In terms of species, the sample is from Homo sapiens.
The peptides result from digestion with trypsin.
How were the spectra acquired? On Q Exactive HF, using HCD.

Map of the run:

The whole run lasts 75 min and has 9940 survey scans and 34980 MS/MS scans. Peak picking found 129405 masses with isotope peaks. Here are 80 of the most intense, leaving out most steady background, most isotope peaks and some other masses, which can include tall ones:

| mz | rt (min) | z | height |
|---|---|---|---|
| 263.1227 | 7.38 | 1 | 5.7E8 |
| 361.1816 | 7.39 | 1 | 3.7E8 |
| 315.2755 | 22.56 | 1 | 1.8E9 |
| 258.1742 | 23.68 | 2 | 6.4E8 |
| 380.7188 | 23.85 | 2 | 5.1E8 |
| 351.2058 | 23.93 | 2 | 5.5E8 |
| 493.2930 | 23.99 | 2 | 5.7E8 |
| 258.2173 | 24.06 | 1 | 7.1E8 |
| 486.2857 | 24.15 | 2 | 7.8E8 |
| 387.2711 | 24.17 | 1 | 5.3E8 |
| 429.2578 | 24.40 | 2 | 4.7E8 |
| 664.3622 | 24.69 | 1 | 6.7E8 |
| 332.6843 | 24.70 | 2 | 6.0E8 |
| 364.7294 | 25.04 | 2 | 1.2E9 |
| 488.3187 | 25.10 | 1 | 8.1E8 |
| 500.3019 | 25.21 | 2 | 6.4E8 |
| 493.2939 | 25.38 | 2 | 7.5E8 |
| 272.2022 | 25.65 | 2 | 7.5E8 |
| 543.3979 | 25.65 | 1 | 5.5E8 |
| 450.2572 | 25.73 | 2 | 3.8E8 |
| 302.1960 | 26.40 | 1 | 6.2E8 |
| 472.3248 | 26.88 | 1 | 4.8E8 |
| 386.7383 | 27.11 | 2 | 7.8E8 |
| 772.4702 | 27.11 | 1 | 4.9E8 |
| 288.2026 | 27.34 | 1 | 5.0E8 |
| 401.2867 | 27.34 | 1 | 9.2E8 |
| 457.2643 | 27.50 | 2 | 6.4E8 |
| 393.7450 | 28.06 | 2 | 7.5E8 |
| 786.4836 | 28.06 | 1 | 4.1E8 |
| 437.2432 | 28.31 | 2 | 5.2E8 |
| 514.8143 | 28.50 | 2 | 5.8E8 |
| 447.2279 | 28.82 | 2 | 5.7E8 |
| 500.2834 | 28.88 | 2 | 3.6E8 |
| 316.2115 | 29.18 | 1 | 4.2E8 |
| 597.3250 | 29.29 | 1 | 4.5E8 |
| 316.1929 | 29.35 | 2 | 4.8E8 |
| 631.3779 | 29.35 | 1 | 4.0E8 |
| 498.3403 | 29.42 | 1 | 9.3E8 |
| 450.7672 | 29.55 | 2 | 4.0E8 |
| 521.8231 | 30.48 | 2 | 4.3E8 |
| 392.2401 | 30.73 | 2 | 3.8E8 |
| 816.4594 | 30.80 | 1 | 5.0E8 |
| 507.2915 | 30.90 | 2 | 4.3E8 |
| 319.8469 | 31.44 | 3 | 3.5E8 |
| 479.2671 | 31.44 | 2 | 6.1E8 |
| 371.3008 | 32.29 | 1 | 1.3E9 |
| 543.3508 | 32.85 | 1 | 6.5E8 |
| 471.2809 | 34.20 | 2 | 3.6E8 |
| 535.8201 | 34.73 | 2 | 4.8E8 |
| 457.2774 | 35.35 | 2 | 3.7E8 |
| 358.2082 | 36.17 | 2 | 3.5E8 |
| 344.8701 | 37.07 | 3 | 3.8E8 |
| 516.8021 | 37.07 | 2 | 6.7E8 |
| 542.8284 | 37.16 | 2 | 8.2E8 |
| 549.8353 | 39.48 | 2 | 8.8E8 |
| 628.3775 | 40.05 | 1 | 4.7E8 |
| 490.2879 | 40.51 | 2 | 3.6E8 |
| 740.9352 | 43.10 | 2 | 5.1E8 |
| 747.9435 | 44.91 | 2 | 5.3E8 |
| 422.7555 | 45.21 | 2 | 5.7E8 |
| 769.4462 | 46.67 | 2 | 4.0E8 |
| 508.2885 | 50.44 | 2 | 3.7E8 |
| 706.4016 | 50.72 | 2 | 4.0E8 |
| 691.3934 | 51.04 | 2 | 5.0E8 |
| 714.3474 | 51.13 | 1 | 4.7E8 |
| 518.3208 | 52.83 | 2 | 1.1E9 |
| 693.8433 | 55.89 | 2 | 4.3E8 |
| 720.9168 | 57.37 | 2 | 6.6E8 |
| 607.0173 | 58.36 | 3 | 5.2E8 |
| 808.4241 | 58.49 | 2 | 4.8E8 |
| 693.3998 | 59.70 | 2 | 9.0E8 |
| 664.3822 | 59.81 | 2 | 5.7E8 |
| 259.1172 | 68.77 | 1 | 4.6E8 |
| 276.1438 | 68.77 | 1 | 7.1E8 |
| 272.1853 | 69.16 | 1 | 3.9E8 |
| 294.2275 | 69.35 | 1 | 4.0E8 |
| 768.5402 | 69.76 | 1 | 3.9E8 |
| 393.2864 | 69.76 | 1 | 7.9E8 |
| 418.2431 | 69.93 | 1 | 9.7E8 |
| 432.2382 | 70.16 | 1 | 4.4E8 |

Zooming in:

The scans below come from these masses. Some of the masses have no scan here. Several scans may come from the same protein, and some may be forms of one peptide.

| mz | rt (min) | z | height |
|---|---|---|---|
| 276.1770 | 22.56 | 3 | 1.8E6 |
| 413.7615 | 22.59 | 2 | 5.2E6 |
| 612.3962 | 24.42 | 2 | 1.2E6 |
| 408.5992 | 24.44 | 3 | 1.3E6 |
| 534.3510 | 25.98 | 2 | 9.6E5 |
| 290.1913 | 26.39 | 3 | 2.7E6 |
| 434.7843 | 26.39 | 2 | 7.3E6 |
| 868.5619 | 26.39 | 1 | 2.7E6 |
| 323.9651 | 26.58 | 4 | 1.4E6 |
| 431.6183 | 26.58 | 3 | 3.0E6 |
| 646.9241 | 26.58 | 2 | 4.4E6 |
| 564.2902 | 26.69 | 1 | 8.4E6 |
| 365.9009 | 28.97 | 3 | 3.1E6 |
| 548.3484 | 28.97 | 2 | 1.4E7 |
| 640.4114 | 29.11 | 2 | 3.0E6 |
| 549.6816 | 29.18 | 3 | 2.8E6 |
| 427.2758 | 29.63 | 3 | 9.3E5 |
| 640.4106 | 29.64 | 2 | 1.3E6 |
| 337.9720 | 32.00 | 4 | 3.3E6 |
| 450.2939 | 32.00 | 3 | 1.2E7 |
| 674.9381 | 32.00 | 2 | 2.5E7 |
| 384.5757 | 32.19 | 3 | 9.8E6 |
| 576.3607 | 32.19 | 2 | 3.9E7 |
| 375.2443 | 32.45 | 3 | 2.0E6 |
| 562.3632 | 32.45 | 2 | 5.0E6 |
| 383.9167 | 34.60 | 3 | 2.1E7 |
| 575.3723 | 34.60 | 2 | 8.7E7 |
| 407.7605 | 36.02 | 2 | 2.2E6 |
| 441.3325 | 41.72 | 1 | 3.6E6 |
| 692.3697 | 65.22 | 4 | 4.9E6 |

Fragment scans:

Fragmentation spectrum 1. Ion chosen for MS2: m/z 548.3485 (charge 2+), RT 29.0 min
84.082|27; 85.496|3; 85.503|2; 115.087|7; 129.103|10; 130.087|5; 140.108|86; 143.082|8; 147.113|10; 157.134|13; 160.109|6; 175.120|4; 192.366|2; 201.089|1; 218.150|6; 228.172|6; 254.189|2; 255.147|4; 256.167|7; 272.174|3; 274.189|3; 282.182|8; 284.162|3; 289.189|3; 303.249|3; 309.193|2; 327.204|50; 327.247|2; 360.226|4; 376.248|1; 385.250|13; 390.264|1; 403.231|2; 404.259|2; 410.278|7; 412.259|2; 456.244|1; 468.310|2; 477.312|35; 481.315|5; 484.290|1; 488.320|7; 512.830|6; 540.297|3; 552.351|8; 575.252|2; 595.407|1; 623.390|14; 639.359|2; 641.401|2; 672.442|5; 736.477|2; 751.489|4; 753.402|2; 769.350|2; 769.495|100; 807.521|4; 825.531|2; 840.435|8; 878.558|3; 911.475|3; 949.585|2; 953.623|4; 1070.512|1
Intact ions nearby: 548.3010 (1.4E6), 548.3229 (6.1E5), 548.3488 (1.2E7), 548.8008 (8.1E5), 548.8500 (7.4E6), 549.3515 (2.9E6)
Possible sequences:
#1 AAK(+56.03)PK(+56.03)KAAAK [75%]
#2 AAK(+56.03)PKK(+56.03)AAAK [15%]
Fragment assignments (top candidate): 84.082 imm. K-NH3; 115.087 a2; 129.103 y1-H2O; 130.087 y1-NH3; 143.082 b2; 147.113 y1; 218.150 y2; 228.172 int AK(+56.03)-CO; 254.189 int K(+56.03)P-CO; 256.167 int AK(+56.03); 282.182 int K(+56.03)P; 289.189 y3; 309.193 b3-H2O; 327.204 b3; 360.226 y4; 385.250 y7++; 404.259 b7++; 410.278 int PK(+56.03)K; 477.312 y8++; 481.315 int PK(+56.03)KA; 488.320 y5; 512.830 y9++; 552.351 int PK(+56.03)KAA; 623.390 int PK(+56.03)KAAA; 672.442 y6; 736.477 b6; 769.495 y7; 949.585 b9; 953.623 y8

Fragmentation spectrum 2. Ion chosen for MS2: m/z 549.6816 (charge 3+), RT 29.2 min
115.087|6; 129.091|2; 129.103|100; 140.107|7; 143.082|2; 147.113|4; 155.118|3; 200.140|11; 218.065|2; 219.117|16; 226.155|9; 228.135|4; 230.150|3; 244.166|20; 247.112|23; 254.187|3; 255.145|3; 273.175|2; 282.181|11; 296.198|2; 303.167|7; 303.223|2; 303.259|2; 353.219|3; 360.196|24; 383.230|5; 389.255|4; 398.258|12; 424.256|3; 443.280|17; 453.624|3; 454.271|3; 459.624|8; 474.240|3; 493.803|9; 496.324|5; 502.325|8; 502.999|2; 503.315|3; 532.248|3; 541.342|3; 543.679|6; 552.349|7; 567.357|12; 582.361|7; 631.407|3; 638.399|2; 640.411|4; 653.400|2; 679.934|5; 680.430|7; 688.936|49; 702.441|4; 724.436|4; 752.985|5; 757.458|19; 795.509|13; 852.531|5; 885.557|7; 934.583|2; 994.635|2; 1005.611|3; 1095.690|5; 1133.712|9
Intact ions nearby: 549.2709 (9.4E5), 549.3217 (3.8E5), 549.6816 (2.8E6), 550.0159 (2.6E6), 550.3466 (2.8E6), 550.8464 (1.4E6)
Possible sequences: no reliable match

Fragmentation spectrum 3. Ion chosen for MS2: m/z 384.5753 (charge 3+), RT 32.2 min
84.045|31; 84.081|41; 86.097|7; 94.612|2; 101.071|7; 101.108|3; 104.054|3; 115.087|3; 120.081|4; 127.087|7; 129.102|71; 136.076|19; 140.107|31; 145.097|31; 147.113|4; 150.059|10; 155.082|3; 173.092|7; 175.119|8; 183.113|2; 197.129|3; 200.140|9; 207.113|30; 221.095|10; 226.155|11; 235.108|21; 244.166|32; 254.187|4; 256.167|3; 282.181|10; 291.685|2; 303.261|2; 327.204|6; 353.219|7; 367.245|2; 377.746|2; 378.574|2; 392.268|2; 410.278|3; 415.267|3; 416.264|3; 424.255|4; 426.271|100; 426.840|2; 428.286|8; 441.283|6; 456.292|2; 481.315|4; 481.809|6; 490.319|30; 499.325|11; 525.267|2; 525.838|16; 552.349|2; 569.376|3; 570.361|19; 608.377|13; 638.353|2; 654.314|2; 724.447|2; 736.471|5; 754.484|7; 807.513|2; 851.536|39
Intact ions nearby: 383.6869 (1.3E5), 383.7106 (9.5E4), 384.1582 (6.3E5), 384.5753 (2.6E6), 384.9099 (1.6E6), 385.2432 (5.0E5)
Possible sequences:
#1 TAKPK(+56.03)AAK(+56.03)PK [90%]
Fragment assignments: 84.081 imm. K-NH3; 101.108 imm. K; 129.102 y1-H2O; 145.097 a2; 147.113 y1; 155.082 b2-H2O; 173.092 b2; 200.140 int AK; 226.155 y2-H2O; 244.166 y2; 254.187 int PK(+56.03)-CO; 256.167 int K(+56.03)A; 282.181 int PK(+56.03); 291.685 b5++; 327.204 b6++; 353.219 int PK(+56.03)A; 377.746 y6++; 378.574 p-H2O+++; 410.278 y3-H2O; 424.255 int PK(+56.03)AA; 426.271 y7++; 428.286 y3; 481.315 y4-H2O; 481.809 y8-NH3++; 490.319 y8++; 499.325 y4; 525.838 y9++; 570.361 y5; 608.377 int PK(+56.03)AAK(+56.03); 754.484 y6; 851.536 y7

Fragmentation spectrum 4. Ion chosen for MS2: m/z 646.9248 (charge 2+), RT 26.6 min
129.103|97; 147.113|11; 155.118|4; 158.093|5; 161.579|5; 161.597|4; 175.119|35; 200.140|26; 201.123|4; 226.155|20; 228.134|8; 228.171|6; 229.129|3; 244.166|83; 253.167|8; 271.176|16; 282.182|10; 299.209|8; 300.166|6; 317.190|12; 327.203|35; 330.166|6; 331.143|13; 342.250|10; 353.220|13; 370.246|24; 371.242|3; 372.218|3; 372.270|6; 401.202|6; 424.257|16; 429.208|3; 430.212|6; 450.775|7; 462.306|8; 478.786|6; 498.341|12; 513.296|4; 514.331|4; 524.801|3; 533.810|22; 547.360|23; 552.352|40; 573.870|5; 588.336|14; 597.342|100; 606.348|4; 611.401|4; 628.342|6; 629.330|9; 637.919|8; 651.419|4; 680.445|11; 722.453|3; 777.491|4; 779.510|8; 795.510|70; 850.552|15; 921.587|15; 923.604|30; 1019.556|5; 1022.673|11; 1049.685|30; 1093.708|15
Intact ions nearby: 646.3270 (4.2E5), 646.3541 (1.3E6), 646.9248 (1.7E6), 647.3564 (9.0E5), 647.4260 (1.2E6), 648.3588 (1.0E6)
Possible sequences:
#1 AKAVKPK(+56.03)AAKPK [85%]
Fragment assignments: 129.103 y1-H2O; 147.113 y1; 200.140 b2; 226.155 y2-H2O; 228.171 int VK; 244.166 y2; 253.167 b3-H2O; 271.176 b3; 282.182 int PK(+56.03); 299.209 int KAV; 327.203 int K(+56.03)AA; 342.250 a4; 353.220 b4-NH3; 370.246 b4; 424.257 int PK(+56.03)AA; 462.306 y8++; 498.341 b5; 514.331 y5; 547.360 y10++; 552.352 int PK(+56.03)AAK; 573.870 b11++; 611.401 y11++; 637.919 p-H2O++; 779.510 b7; 795.510 y7; 850.552 b8; 921.587 b9; 923.604 y8; 1022.673 y9; 1049.685 b10; 1093.708 y10

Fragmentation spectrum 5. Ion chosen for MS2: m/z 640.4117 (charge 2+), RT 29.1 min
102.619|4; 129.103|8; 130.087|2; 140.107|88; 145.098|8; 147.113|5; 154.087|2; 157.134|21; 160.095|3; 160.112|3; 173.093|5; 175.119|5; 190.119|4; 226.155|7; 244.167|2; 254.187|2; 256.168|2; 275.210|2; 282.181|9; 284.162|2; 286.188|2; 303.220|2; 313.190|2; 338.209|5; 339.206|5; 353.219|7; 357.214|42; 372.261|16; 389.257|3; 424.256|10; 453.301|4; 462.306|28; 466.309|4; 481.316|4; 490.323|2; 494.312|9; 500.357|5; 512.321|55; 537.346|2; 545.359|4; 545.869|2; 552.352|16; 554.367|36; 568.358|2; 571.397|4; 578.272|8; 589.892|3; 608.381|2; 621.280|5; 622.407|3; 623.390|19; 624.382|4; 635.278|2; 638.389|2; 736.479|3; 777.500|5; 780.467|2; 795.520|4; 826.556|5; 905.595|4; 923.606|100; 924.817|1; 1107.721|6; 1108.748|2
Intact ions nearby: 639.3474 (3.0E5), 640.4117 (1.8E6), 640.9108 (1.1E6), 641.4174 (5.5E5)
Against scan 3, this peptide measures about 128.10 Da heavier. Shared peaks include that scan's b2 and y1. Shifted by that mass, divided by the ion's charge: that scan's y2 to 372.261 (y3 here), y8++ to 554.367 (y9++ here), y9++ to 589.892 (y10++ here).
Possible sequences:
#1 TAK(+56.03)PK(+56.03)AAKPKK [90%]
Fragment assignments: 129.103 y1-H2O; 130.087 y1-NH3; 145.098 a2; 147.113 y1; 173.093 b2; 226.155 int KP; 254.187 int K(+56.03)P-CO; 256.168 int AK(+56.03); 275.210 y2; 282.181 int K(+56.03)P; 339.206 b3-H2O; 353.219 int AK(+56.03)P; 357.214 b3; 372.261 y3; 424.256 int PK(+56.03)AA; 462.306 y8++; 500.357 y4; 552.352 int PK(+56.03)AAK; 554.367 y9++; 571.397 y5; 589.892 y10++; 638.389 b5; 780.467 b7; 826.556 y7; 923.606 y8; 1107.721 y9

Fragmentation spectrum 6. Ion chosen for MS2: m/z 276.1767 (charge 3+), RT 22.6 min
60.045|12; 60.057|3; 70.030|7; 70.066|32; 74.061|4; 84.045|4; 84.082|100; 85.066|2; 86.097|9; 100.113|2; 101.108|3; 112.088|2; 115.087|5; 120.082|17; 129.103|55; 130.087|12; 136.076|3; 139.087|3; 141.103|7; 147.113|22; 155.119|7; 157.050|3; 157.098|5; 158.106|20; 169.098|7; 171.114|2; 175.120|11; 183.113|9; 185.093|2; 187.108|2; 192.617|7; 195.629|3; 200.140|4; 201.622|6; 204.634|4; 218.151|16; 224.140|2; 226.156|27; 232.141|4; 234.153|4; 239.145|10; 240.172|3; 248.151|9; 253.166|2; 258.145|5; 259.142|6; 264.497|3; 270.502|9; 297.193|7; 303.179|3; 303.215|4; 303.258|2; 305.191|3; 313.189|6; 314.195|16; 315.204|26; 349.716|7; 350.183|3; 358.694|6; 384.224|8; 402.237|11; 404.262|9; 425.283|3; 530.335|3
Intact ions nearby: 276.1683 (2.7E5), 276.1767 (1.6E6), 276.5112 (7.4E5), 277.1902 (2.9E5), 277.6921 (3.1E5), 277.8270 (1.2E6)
Possible sequences:
#1 KAPKSPAK [99%]
Fragment assignments: 60.045 imm. S; 70.066 imm. P; 74.061 y1++; 84.082 imm. K-NH3; 101.108 a1; 129.103 y1-H2O; 130.087 y1-NH3; 147.113 y1; 158.106 y3++; 183.113 b2-NH3; 192.617 y4-H2O++; 200.140 b2; 201.622 y4++; 204.634 b4-NH3++; 218.151 y2; 248.151 b5-NH3++; 270.502 p-NH3+++; 297.193 b3; 305.191 b6++; 313.189 int PKS; 314.195 y6++; 315.204 y3; 349.716 y7++; 384.224 y4-H2O; 402.237 y4; 425.283 b4; 530.335 y5

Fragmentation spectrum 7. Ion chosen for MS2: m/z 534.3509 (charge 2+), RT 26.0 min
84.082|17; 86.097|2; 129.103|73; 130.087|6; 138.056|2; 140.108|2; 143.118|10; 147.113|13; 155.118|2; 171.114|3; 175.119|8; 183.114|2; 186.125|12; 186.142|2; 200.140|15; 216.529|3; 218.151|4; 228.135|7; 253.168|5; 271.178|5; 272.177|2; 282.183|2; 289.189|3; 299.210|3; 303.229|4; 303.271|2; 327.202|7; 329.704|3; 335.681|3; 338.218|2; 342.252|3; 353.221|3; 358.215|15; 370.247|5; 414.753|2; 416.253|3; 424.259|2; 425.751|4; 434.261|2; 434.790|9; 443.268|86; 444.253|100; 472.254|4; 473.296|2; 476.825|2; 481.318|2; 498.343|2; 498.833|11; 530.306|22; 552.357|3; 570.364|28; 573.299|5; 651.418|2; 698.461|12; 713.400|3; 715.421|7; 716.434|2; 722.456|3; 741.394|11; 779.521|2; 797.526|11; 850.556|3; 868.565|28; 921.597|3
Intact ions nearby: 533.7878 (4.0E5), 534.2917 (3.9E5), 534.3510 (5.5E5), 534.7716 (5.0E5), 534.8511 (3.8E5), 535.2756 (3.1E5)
Compared with scan 4, this peptide measures about 225.15 Da lighter. Shared peaks include that scan's b2, b3, b4, b5, b7, b8, b9 and y1. Shifted by that mass: that scan's y5 to 289.189 (y3 here), y7 to 570.364 (y5 here), y8 to 698.461 (y6 here), y9 to 797.526 (y7 here), y10 to 868.565 (y8 here).
Possible sequences:
#1 AKAVKPK(+56.03)AAK [80%]
Fragment assignments: 84.082 imm. K-NH3; 129.103 y1-H2O; 130.087 y1-NH3; 147.113 y1; 183.114 b2-NH3; 200.140 b2; 218.151 y2; 253.168 b3-H2O; 271.178 b3; 289.189 y3; 299.210 int KAV; 327.202 int K(+56.03)AA; 342.252 a4; 353.221 b4-NH3; 370.247 b4; 424.259 int PK(+56.03)AA; 434.790 y8++; 481.318 b5-NH3; 498.343 b5; 498.833 y9++; 570.364 y5; 698.461 y6; 779.521 b7; 797.526 y7; 850.556 b8; 868.565 y8; 921.597 b9

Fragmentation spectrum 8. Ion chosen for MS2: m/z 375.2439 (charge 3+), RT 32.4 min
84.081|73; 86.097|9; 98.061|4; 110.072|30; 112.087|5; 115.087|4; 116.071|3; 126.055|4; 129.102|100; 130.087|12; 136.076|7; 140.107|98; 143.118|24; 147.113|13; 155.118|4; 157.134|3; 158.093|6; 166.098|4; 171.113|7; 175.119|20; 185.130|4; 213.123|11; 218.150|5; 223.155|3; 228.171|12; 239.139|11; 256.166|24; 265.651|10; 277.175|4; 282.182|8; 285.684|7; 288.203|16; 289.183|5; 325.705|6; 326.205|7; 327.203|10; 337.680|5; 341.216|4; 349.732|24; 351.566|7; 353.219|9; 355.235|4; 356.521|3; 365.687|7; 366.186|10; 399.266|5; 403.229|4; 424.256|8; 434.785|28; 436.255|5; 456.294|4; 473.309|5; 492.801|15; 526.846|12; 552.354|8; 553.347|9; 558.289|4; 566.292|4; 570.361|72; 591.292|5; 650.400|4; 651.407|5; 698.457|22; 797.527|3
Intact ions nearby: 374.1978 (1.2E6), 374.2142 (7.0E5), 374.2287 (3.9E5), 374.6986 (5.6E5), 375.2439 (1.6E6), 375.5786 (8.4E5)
Possible sequences:
#1 AK(+56.03)AVKPK(+56.03)AAK [90%]
Fragment assignments: 84.081 imm. K-NH3; 129.102 y1-H2O; 130.087 y1-NH3; 147.113 y1; 218.150 y2; 228.171 a2; 239.139 b2-NH3; 256.166 b2; 285.684 y5++; 327.203 b3; 341.216 y6-NH3++; 349.732 y6++; 351.566 y9+++; 353.219 int PK(+56.03)A; 355.235 int K(+56.03)AV; 399.266 y7++; 424.256 int PK(+56.03)AA; 434.785 y8++; 473.309 y4; 526.846 y9++; 570.361 y5; 698.457 y6; 797.527 y7

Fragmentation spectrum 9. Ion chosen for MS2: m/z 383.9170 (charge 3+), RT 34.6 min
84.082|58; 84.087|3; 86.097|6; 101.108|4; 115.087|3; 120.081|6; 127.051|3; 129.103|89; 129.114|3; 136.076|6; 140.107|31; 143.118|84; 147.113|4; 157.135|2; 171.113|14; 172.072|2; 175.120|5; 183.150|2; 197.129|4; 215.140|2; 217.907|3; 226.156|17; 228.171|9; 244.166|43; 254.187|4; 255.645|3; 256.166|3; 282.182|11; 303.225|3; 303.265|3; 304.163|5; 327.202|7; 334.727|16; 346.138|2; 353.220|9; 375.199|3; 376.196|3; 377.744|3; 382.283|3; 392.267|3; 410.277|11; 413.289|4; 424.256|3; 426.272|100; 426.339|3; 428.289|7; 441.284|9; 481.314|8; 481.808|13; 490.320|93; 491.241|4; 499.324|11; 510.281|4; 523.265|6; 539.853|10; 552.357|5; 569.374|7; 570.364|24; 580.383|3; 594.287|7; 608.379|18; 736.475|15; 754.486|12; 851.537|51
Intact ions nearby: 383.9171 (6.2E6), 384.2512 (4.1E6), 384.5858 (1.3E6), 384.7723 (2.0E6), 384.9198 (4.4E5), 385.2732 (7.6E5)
Compared with scan 4, the neutral mass is about 143.11 Da lighter. Recurring here: that scan's y1 and y2. Moved by the same mass, divided by the ion's charge: scan 4's y11++ to 539.853 (y9++ here).
Possible sequences:
#1 AVKPK(+56.03)AAK(+56.03)PK [90%]
Fragment assignments: 84.082 imm. K-NH3; 101.108 imm. K; 129.103 y1-H2O; 143.118 a2; 147.113 y1; 171.113 b2; 226.156 y2-H2O; 228.171 int VK; 244.166 y2; 256.166 int K(+56.03)A; 282.182 b3-NH3; 327.202 int K(+56.03)AA; 353.220 b7-NH3++; 377.744 y6++; 410.277 y3-H2O; 424.256 int PK(+56.03)AA; 426.272 y7++; 428.289 y3; 481.314 y4-H2O; 481.808 y8-NH3++; 490.320 y8++; 499.324 y4; 539.853 y9++; 570.364 y5; 580.383 b5; 608.379 int PK(+56.03)AAK(+56.03); 754.486 y6; 851.537 y7

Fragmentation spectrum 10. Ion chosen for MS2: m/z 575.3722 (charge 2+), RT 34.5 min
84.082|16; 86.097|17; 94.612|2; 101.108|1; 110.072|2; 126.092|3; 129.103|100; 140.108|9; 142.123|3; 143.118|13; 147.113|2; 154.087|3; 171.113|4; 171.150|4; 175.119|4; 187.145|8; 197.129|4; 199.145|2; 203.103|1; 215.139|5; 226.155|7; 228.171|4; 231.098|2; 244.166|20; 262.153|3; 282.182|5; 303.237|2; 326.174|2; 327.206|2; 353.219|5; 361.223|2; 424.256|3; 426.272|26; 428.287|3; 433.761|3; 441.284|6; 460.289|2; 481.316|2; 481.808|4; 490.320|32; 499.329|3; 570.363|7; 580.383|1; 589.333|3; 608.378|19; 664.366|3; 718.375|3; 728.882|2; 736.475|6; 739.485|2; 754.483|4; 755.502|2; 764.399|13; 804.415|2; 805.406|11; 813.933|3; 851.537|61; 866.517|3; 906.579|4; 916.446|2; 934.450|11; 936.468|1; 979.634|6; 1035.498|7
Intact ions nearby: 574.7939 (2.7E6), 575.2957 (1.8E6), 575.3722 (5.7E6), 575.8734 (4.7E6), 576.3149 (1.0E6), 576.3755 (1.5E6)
The same neutral mass as scan 9, in a different charge state and at about the same time. Recurring here: that scan's y2, y3, y4, y5, y6, y7, y7++ and y8++.
Possible sequences:
#1 AVKPK(+56.03)AAK(+56.03)PK [90%]
Fragment assignments: 84.082 imm. K-NH3; 101.108 imm. K; 129.103 y1-H2O; 143.118 a2; 147.113 y1; 171.113 b2; 226.155 y2-H2O; 244.166 y2; 282.182 b3-NH3; 327.206 int K(+56.03)AA; 353.219 b7-NH3++; 424.256 int PK(+56.03)AA; 426.272 y7++; 428.287 y3; 481.316 y4-H2O; 481.808 y8-NH3++; 490.320 y8++; 499.329 y4; 570.363 y5; 580.383 b5; 608.378 int PK(+56.03)AAK(+56.03); 754.483 y6; 851.537 y7; 906.579 b8; 979.634 y8

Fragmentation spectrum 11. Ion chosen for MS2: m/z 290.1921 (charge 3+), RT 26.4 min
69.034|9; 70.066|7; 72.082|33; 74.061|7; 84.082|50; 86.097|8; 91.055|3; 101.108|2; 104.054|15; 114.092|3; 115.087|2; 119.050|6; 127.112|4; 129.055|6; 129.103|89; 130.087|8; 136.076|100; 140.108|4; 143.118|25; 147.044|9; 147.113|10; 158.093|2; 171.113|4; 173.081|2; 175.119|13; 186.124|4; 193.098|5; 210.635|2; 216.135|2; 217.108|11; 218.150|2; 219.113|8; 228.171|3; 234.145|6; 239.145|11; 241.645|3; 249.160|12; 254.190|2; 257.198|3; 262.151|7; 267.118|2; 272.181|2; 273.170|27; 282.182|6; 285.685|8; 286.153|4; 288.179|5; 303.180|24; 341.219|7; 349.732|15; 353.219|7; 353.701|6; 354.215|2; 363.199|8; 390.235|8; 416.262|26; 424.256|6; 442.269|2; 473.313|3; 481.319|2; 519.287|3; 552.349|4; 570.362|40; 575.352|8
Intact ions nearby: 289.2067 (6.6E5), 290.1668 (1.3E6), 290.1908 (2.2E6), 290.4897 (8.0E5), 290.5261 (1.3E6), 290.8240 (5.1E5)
Against scan 8, this peptide measures about 255.16 Da lighter. Shared peaks include scan 8's y1, y2, y4, y5, y5++ and y6++.
Possible sequences:
#1 AVKPK(+56.03)AAK [85%]
Fragment assignments: 70.066 imm. P; 72.082 imm. V; 74.061 y1++; 84.082 imm. K-NH3; 101.108 imm. K; 129.103 y1-H2O; 130.087 y1-NH3; 143.118 a2; 147.113 y1; 171.113 b2; 218.150 y2; 282.182 b3-NH3; 285.685 y5++; 341.219 y6-NH3++; 349.732 y6++; 353.219 b7-NH3++; 424.256 int PK(+56.03)AA; 473.313 y4; 570.362 y5

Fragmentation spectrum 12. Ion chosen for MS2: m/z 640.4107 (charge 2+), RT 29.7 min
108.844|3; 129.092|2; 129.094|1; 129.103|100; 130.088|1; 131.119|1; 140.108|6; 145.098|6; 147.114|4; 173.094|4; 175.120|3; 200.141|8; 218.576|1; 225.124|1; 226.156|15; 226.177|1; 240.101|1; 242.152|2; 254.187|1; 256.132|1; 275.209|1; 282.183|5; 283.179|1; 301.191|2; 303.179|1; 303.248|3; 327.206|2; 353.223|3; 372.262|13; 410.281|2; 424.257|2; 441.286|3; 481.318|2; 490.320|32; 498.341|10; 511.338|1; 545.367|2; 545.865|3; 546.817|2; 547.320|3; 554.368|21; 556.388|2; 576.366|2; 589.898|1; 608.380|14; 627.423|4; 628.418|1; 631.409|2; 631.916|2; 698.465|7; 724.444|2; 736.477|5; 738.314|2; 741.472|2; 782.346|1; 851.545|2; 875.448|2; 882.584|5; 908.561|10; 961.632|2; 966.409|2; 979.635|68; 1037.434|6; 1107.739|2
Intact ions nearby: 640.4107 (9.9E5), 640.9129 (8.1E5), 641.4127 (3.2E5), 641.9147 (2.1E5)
The same precursor as scan 5. A modification may sit on another residue here, which would move the fragments between the two sites. The peaks in common include that scan's b2, y1, y2, y3, y9, y9++ and y10++.
Possible sequences:
#1 TAKPK(+56.03)AAK(+56.03)PKK [90%]
Fragment assignments: 129.103 y1-H2O; 130.088 y1-NH3; 145.098 a2; 147.114 y1; 173.094 b2; 200.141 int AK; 226.156 int KP; 254.187 int PK(+56.03)-CO; 275.209 y2; 282.183 int PK(+56.03); 283.179 b3-H2O; 301.191 b3; 327.206 b6++; 353.223 int PK(+56.03)A; 372.262 y3; 410.281 int KPK(+56.03); 424.257 int PK(+56.03)AA; 481.318 int AKPK(+56.03); 490.320 y8++; 545.865 y9-NH3++; 554.368 y9++; 556.388 y4; 589.898 y10++; 608.380 int PK(+56.03)AAK(+56.03); 627.423 y5; 631.409 p-H2O++; 631.916 p-H2O++ M+1; 698.465 y6; 724.444 b7; 882.584 y7; 908.561 b8; 979.635 y8; 1107.739 y9

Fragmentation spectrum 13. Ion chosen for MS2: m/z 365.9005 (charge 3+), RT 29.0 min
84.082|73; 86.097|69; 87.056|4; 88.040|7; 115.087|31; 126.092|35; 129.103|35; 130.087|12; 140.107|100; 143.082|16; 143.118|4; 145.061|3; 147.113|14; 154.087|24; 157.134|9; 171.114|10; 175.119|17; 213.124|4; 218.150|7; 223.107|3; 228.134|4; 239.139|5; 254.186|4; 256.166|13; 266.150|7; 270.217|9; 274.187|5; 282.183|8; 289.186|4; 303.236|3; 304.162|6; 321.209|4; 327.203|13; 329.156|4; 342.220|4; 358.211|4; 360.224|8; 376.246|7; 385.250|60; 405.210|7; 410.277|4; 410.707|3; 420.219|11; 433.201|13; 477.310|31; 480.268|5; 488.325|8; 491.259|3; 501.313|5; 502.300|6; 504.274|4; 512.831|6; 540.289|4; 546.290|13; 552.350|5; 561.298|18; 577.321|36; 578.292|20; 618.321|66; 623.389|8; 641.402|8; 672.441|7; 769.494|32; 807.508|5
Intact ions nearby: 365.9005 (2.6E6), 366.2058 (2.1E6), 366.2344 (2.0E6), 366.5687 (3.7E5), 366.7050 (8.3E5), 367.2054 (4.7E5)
Possible sequences:
#1 AAK(+56.03)PK(+56.03)KAAAK [80%]
#2 AAK(+56.03)PKK(+56.03)AAAK [10%]
Fragment assignments (top candidate): 84.082 imm. K-NH3; 115.087 a2; 129.103 y1-H2O; 130.087 y1-NH3; 143.082 b2; 147.113 y1; 218.150 y2; 289.186 y3; 327.203 b3; 342.220 y9+++; 360.224 y4; 385.250 y7++; 410.277 int PK(+56.03)K; 477.310 y8++; 512.831 y9++; 552.350 int PK(+56.03)KAA; 623.389 int PK(+56.03)KAAA; 672.441 y6; 769.494 y7; 807.508 b7

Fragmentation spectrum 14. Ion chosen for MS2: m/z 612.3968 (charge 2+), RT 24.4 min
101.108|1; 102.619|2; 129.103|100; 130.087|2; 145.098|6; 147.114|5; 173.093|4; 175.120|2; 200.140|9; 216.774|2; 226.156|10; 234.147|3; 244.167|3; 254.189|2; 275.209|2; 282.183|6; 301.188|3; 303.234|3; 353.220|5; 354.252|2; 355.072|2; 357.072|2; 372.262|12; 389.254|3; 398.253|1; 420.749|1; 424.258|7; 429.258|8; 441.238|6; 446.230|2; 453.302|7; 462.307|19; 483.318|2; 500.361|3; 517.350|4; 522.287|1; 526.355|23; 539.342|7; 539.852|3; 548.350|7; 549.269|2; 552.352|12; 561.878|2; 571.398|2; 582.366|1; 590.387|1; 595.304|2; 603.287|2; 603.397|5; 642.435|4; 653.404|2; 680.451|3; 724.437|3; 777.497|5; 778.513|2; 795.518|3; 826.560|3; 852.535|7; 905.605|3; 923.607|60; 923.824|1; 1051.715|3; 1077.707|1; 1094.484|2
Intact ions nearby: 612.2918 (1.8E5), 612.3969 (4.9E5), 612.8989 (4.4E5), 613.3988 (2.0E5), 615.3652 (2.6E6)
Compared with scan 12, the neutral mass is about 56.03 Da lighter. Shared peaks include that scan's b2, b3, b7, y1, y2 and y3. Moved by the same mass: scan 12's b8 to 852.535, y4 to 500.361, y5 to 571.398, y6 to 642.435, y7 to 826.560.
Possible sequences:
#1 TAKPK(+56.03)AAKPKK [90%]
Fragment assignments: 101.108 imm. K; 129.103 y1-H2O; 130.087 y1-NH3; 145.098 a2; 147.114 y1; 173.093 b2; 200.140 int AK; 226.156 int KP; 254.189 int PK(+56.03)-CO; 275.209 y2; 282.183 int PK(+56.03); 301.188 b3; 353.220 int PK(+56.03)A; 354.252 y3-H2O; 372.262 y3; 424.258 int PK(+56.03)AA; 462.307 y8++; 500.361 y4; 526.355 y9++; 539.342 b10++; 552.352 int PK(+56.03)AAK; 561.878 y10++; 571.398 y5; 582.366 b5; 603.397 p-H2O++; 642.435 y6; 653.404 b6; 724.437 b7; 826.560 y7; 852.535 b8; 923.607 y8; 1051.715 y9

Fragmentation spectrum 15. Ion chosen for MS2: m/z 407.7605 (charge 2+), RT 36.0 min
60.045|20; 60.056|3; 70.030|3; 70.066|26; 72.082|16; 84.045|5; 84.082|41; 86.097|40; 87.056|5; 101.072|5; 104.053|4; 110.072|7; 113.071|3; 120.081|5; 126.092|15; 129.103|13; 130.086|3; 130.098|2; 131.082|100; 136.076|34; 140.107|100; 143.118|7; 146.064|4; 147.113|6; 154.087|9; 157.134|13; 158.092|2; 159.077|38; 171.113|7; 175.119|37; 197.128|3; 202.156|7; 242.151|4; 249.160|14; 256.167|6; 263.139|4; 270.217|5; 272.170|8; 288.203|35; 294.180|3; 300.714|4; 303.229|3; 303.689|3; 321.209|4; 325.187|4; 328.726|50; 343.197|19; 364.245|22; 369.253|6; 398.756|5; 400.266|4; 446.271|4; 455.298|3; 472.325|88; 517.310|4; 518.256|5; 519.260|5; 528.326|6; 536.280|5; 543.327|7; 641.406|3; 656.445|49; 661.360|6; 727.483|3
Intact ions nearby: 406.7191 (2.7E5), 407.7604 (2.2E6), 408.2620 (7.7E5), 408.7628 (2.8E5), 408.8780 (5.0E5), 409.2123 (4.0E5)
Possible sequences: no reliable match

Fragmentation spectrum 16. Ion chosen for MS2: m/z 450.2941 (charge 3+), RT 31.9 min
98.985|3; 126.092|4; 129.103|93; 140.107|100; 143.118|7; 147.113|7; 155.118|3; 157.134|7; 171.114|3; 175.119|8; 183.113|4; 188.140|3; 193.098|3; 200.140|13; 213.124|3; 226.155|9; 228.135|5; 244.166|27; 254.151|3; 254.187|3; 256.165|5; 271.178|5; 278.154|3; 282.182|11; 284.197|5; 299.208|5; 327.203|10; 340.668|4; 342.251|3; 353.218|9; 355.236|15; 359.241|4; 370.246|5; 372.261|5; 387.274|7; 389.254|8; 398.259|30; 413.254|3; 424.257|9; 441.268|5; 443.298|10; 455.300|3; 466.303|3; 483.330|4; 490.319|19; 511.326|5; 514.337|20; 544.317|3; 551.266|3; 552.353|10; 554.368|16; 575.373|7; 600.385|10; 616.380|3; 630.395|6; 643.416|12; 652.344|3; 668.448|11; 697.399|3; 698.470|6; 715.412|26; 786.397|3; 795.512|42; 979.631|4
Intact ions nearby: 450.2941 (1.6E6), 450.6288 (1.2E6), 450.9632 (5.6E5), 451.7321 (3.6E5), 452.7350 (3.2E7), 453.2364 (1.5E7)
Against scan 4, this peptide measures about 56.03 Da heavier. Recurring here: scan 4's b2, b3, b4, y1, y2, y5 and y7. Moved by the same mass, divided by the ion's charge: scan 4's b5 to 554.368, y8 to 979.631, y8++ to 490.319, y10++ to 575.373.
Possible sequences:
#1 AKAVK(+56.03)PK(+56.03)AAKPK [90%]
Fragment assignments: 129.103 y1-H2O; 147.113 y1; 183.113 b2-NH3; 200.140 b2; 226.155 y2-H2O; 244.166 y2; 254.151 b3-NH3; 271.178 b3; 299.208 int KAV; 327.203 int K(+56.03)AA; 342.251 a4; 353.218 b4-NH3; 355.236 y3-NH3; 370.246 b4; 372.261 y3; 398.259 y7++; 424.257 int PK(+56.03)AA; 443.298 y4; 455.300 int K(+56.03)AAK; 466.303 int K(+56.03)PK(+56.03); 483.330 int KAVK(+56.03); 490.319 y8++; 514.337 y5; 552.353 int PK(+56.03)AAK; 554.368 b5; 575.373 y10++; 795.512 y7; 979.631 y8

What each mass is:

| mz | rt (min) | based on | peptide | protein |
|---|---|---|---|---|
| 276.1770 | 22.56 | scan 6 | KAPKSPAK | H1-4 |
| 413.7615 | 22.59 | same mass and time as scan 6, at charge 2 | KAPKSPAK | H1-4 |
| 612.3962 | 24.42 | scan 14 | TAKPK(+56.03)AAKPKK | H1-4 |
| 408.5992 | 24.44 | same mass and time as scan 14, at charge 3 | TAKPK(+56.03)AAKPKK | H1-4 |
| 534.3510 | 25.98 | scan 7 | AKAVKPK(+56.03)AAK (uncertain) | H1-4 (or a close relative), if the peptide is right |
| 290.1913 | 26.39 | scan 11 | AVKPK(+56.03)AAK | H1-4 (or a close relative) |
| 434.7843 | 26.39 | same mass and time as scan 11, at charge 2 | AVKPK(+56.03)AAK | H1-4 (or a close relative) |
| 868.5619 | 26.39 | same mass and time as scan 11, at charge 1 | AVKPK(+56.03)AAK | H1-4 (or a close relative) |
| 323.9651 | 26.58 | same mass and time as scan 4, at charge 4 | AKAVKPK(+56.03)AAKPK | H1-4 (or a close relative) |
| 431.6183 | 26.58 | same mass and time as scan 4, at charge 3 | AKAVKPK(+56.03)AAKPK | H1-4 (or a close relative) |
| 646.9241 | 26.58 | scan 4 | AKAVKPK(+56.03)AAKPK | H1-4 (or a close relative) |
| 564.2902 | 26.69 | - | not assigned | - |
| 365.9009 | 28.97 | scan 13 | AAK(+56.03)PK(+56.03)KAAAK (site uncertain) | H1-4 |
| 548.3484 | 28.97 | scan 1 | AAK(+56.03)PK(+56.03)KAAAK (site uncertain) | H1-4 |
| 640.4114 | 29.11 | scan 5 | TAK(+56.03)PK(+56.03)AAKPKK | H1-4 |
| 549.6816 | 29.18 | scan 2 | not assigned | - |
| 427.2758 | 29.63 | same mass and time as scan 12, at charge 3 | TAKPK(+56.03)AAK(+56.03)PKK | H1-4 |
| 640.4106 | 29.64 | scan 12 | TAKPK(+56.03)AAK(+56.03)PKK | H1-4 |
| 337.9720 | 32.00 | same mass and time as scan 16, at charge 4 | AKAVK(+56.03)PK(+56.03)AAKPK | H1-4 (or a close relative) |
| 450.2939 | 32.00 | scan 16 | AKAVK(+56.03)PK(+56.03)AAKPK | H1-4 (or a close relative) |
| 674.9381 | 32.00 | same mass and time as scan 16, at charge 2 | AKAVK(+56.03)PK(+56.03)AAKPK | H1-4 (or a close relative) |
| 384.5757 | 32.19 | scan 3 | TAKPK(+56.03)AAK(+56.03)PK | H1-4 |
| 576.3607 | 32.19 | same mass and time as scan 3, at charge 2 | TAKPK(+56.03)AAK(+56.03)PK | H1-4 |
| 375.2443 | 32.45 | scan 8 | AK(+56.03)AVKPK(+56.03)AAK | H1-4 (or a close relative) |
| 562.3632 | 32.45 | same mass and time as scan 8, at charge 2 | AK(+56.03)AVKPK(+56.03)AAK | H1-4 (or a close relative) |
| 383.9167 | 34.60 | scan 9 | AVKPK(+56.03)AAK(+56.03)PK | H1-4 (or a close relative) |
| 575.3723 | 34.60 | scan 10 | AVKPK(+56.03)AAK(+56.03)PK | H1-4 (or a close relative) |
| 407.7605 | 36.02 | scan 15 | not assigned | - |
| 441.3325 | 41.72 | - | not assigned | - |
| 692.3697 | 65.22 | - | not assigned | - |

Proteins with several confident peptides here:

- Scans 1, 3, 4, 5, 6, 8, 9, 10, 11, 12, 13, 14 and 16: 8 peptides of Histone H1.4 (H1-4, P10412). These scans cover residues 183-217 of its 219 residues. 4 of the peptides could also come from a close relative. Scan 7 may belong here too.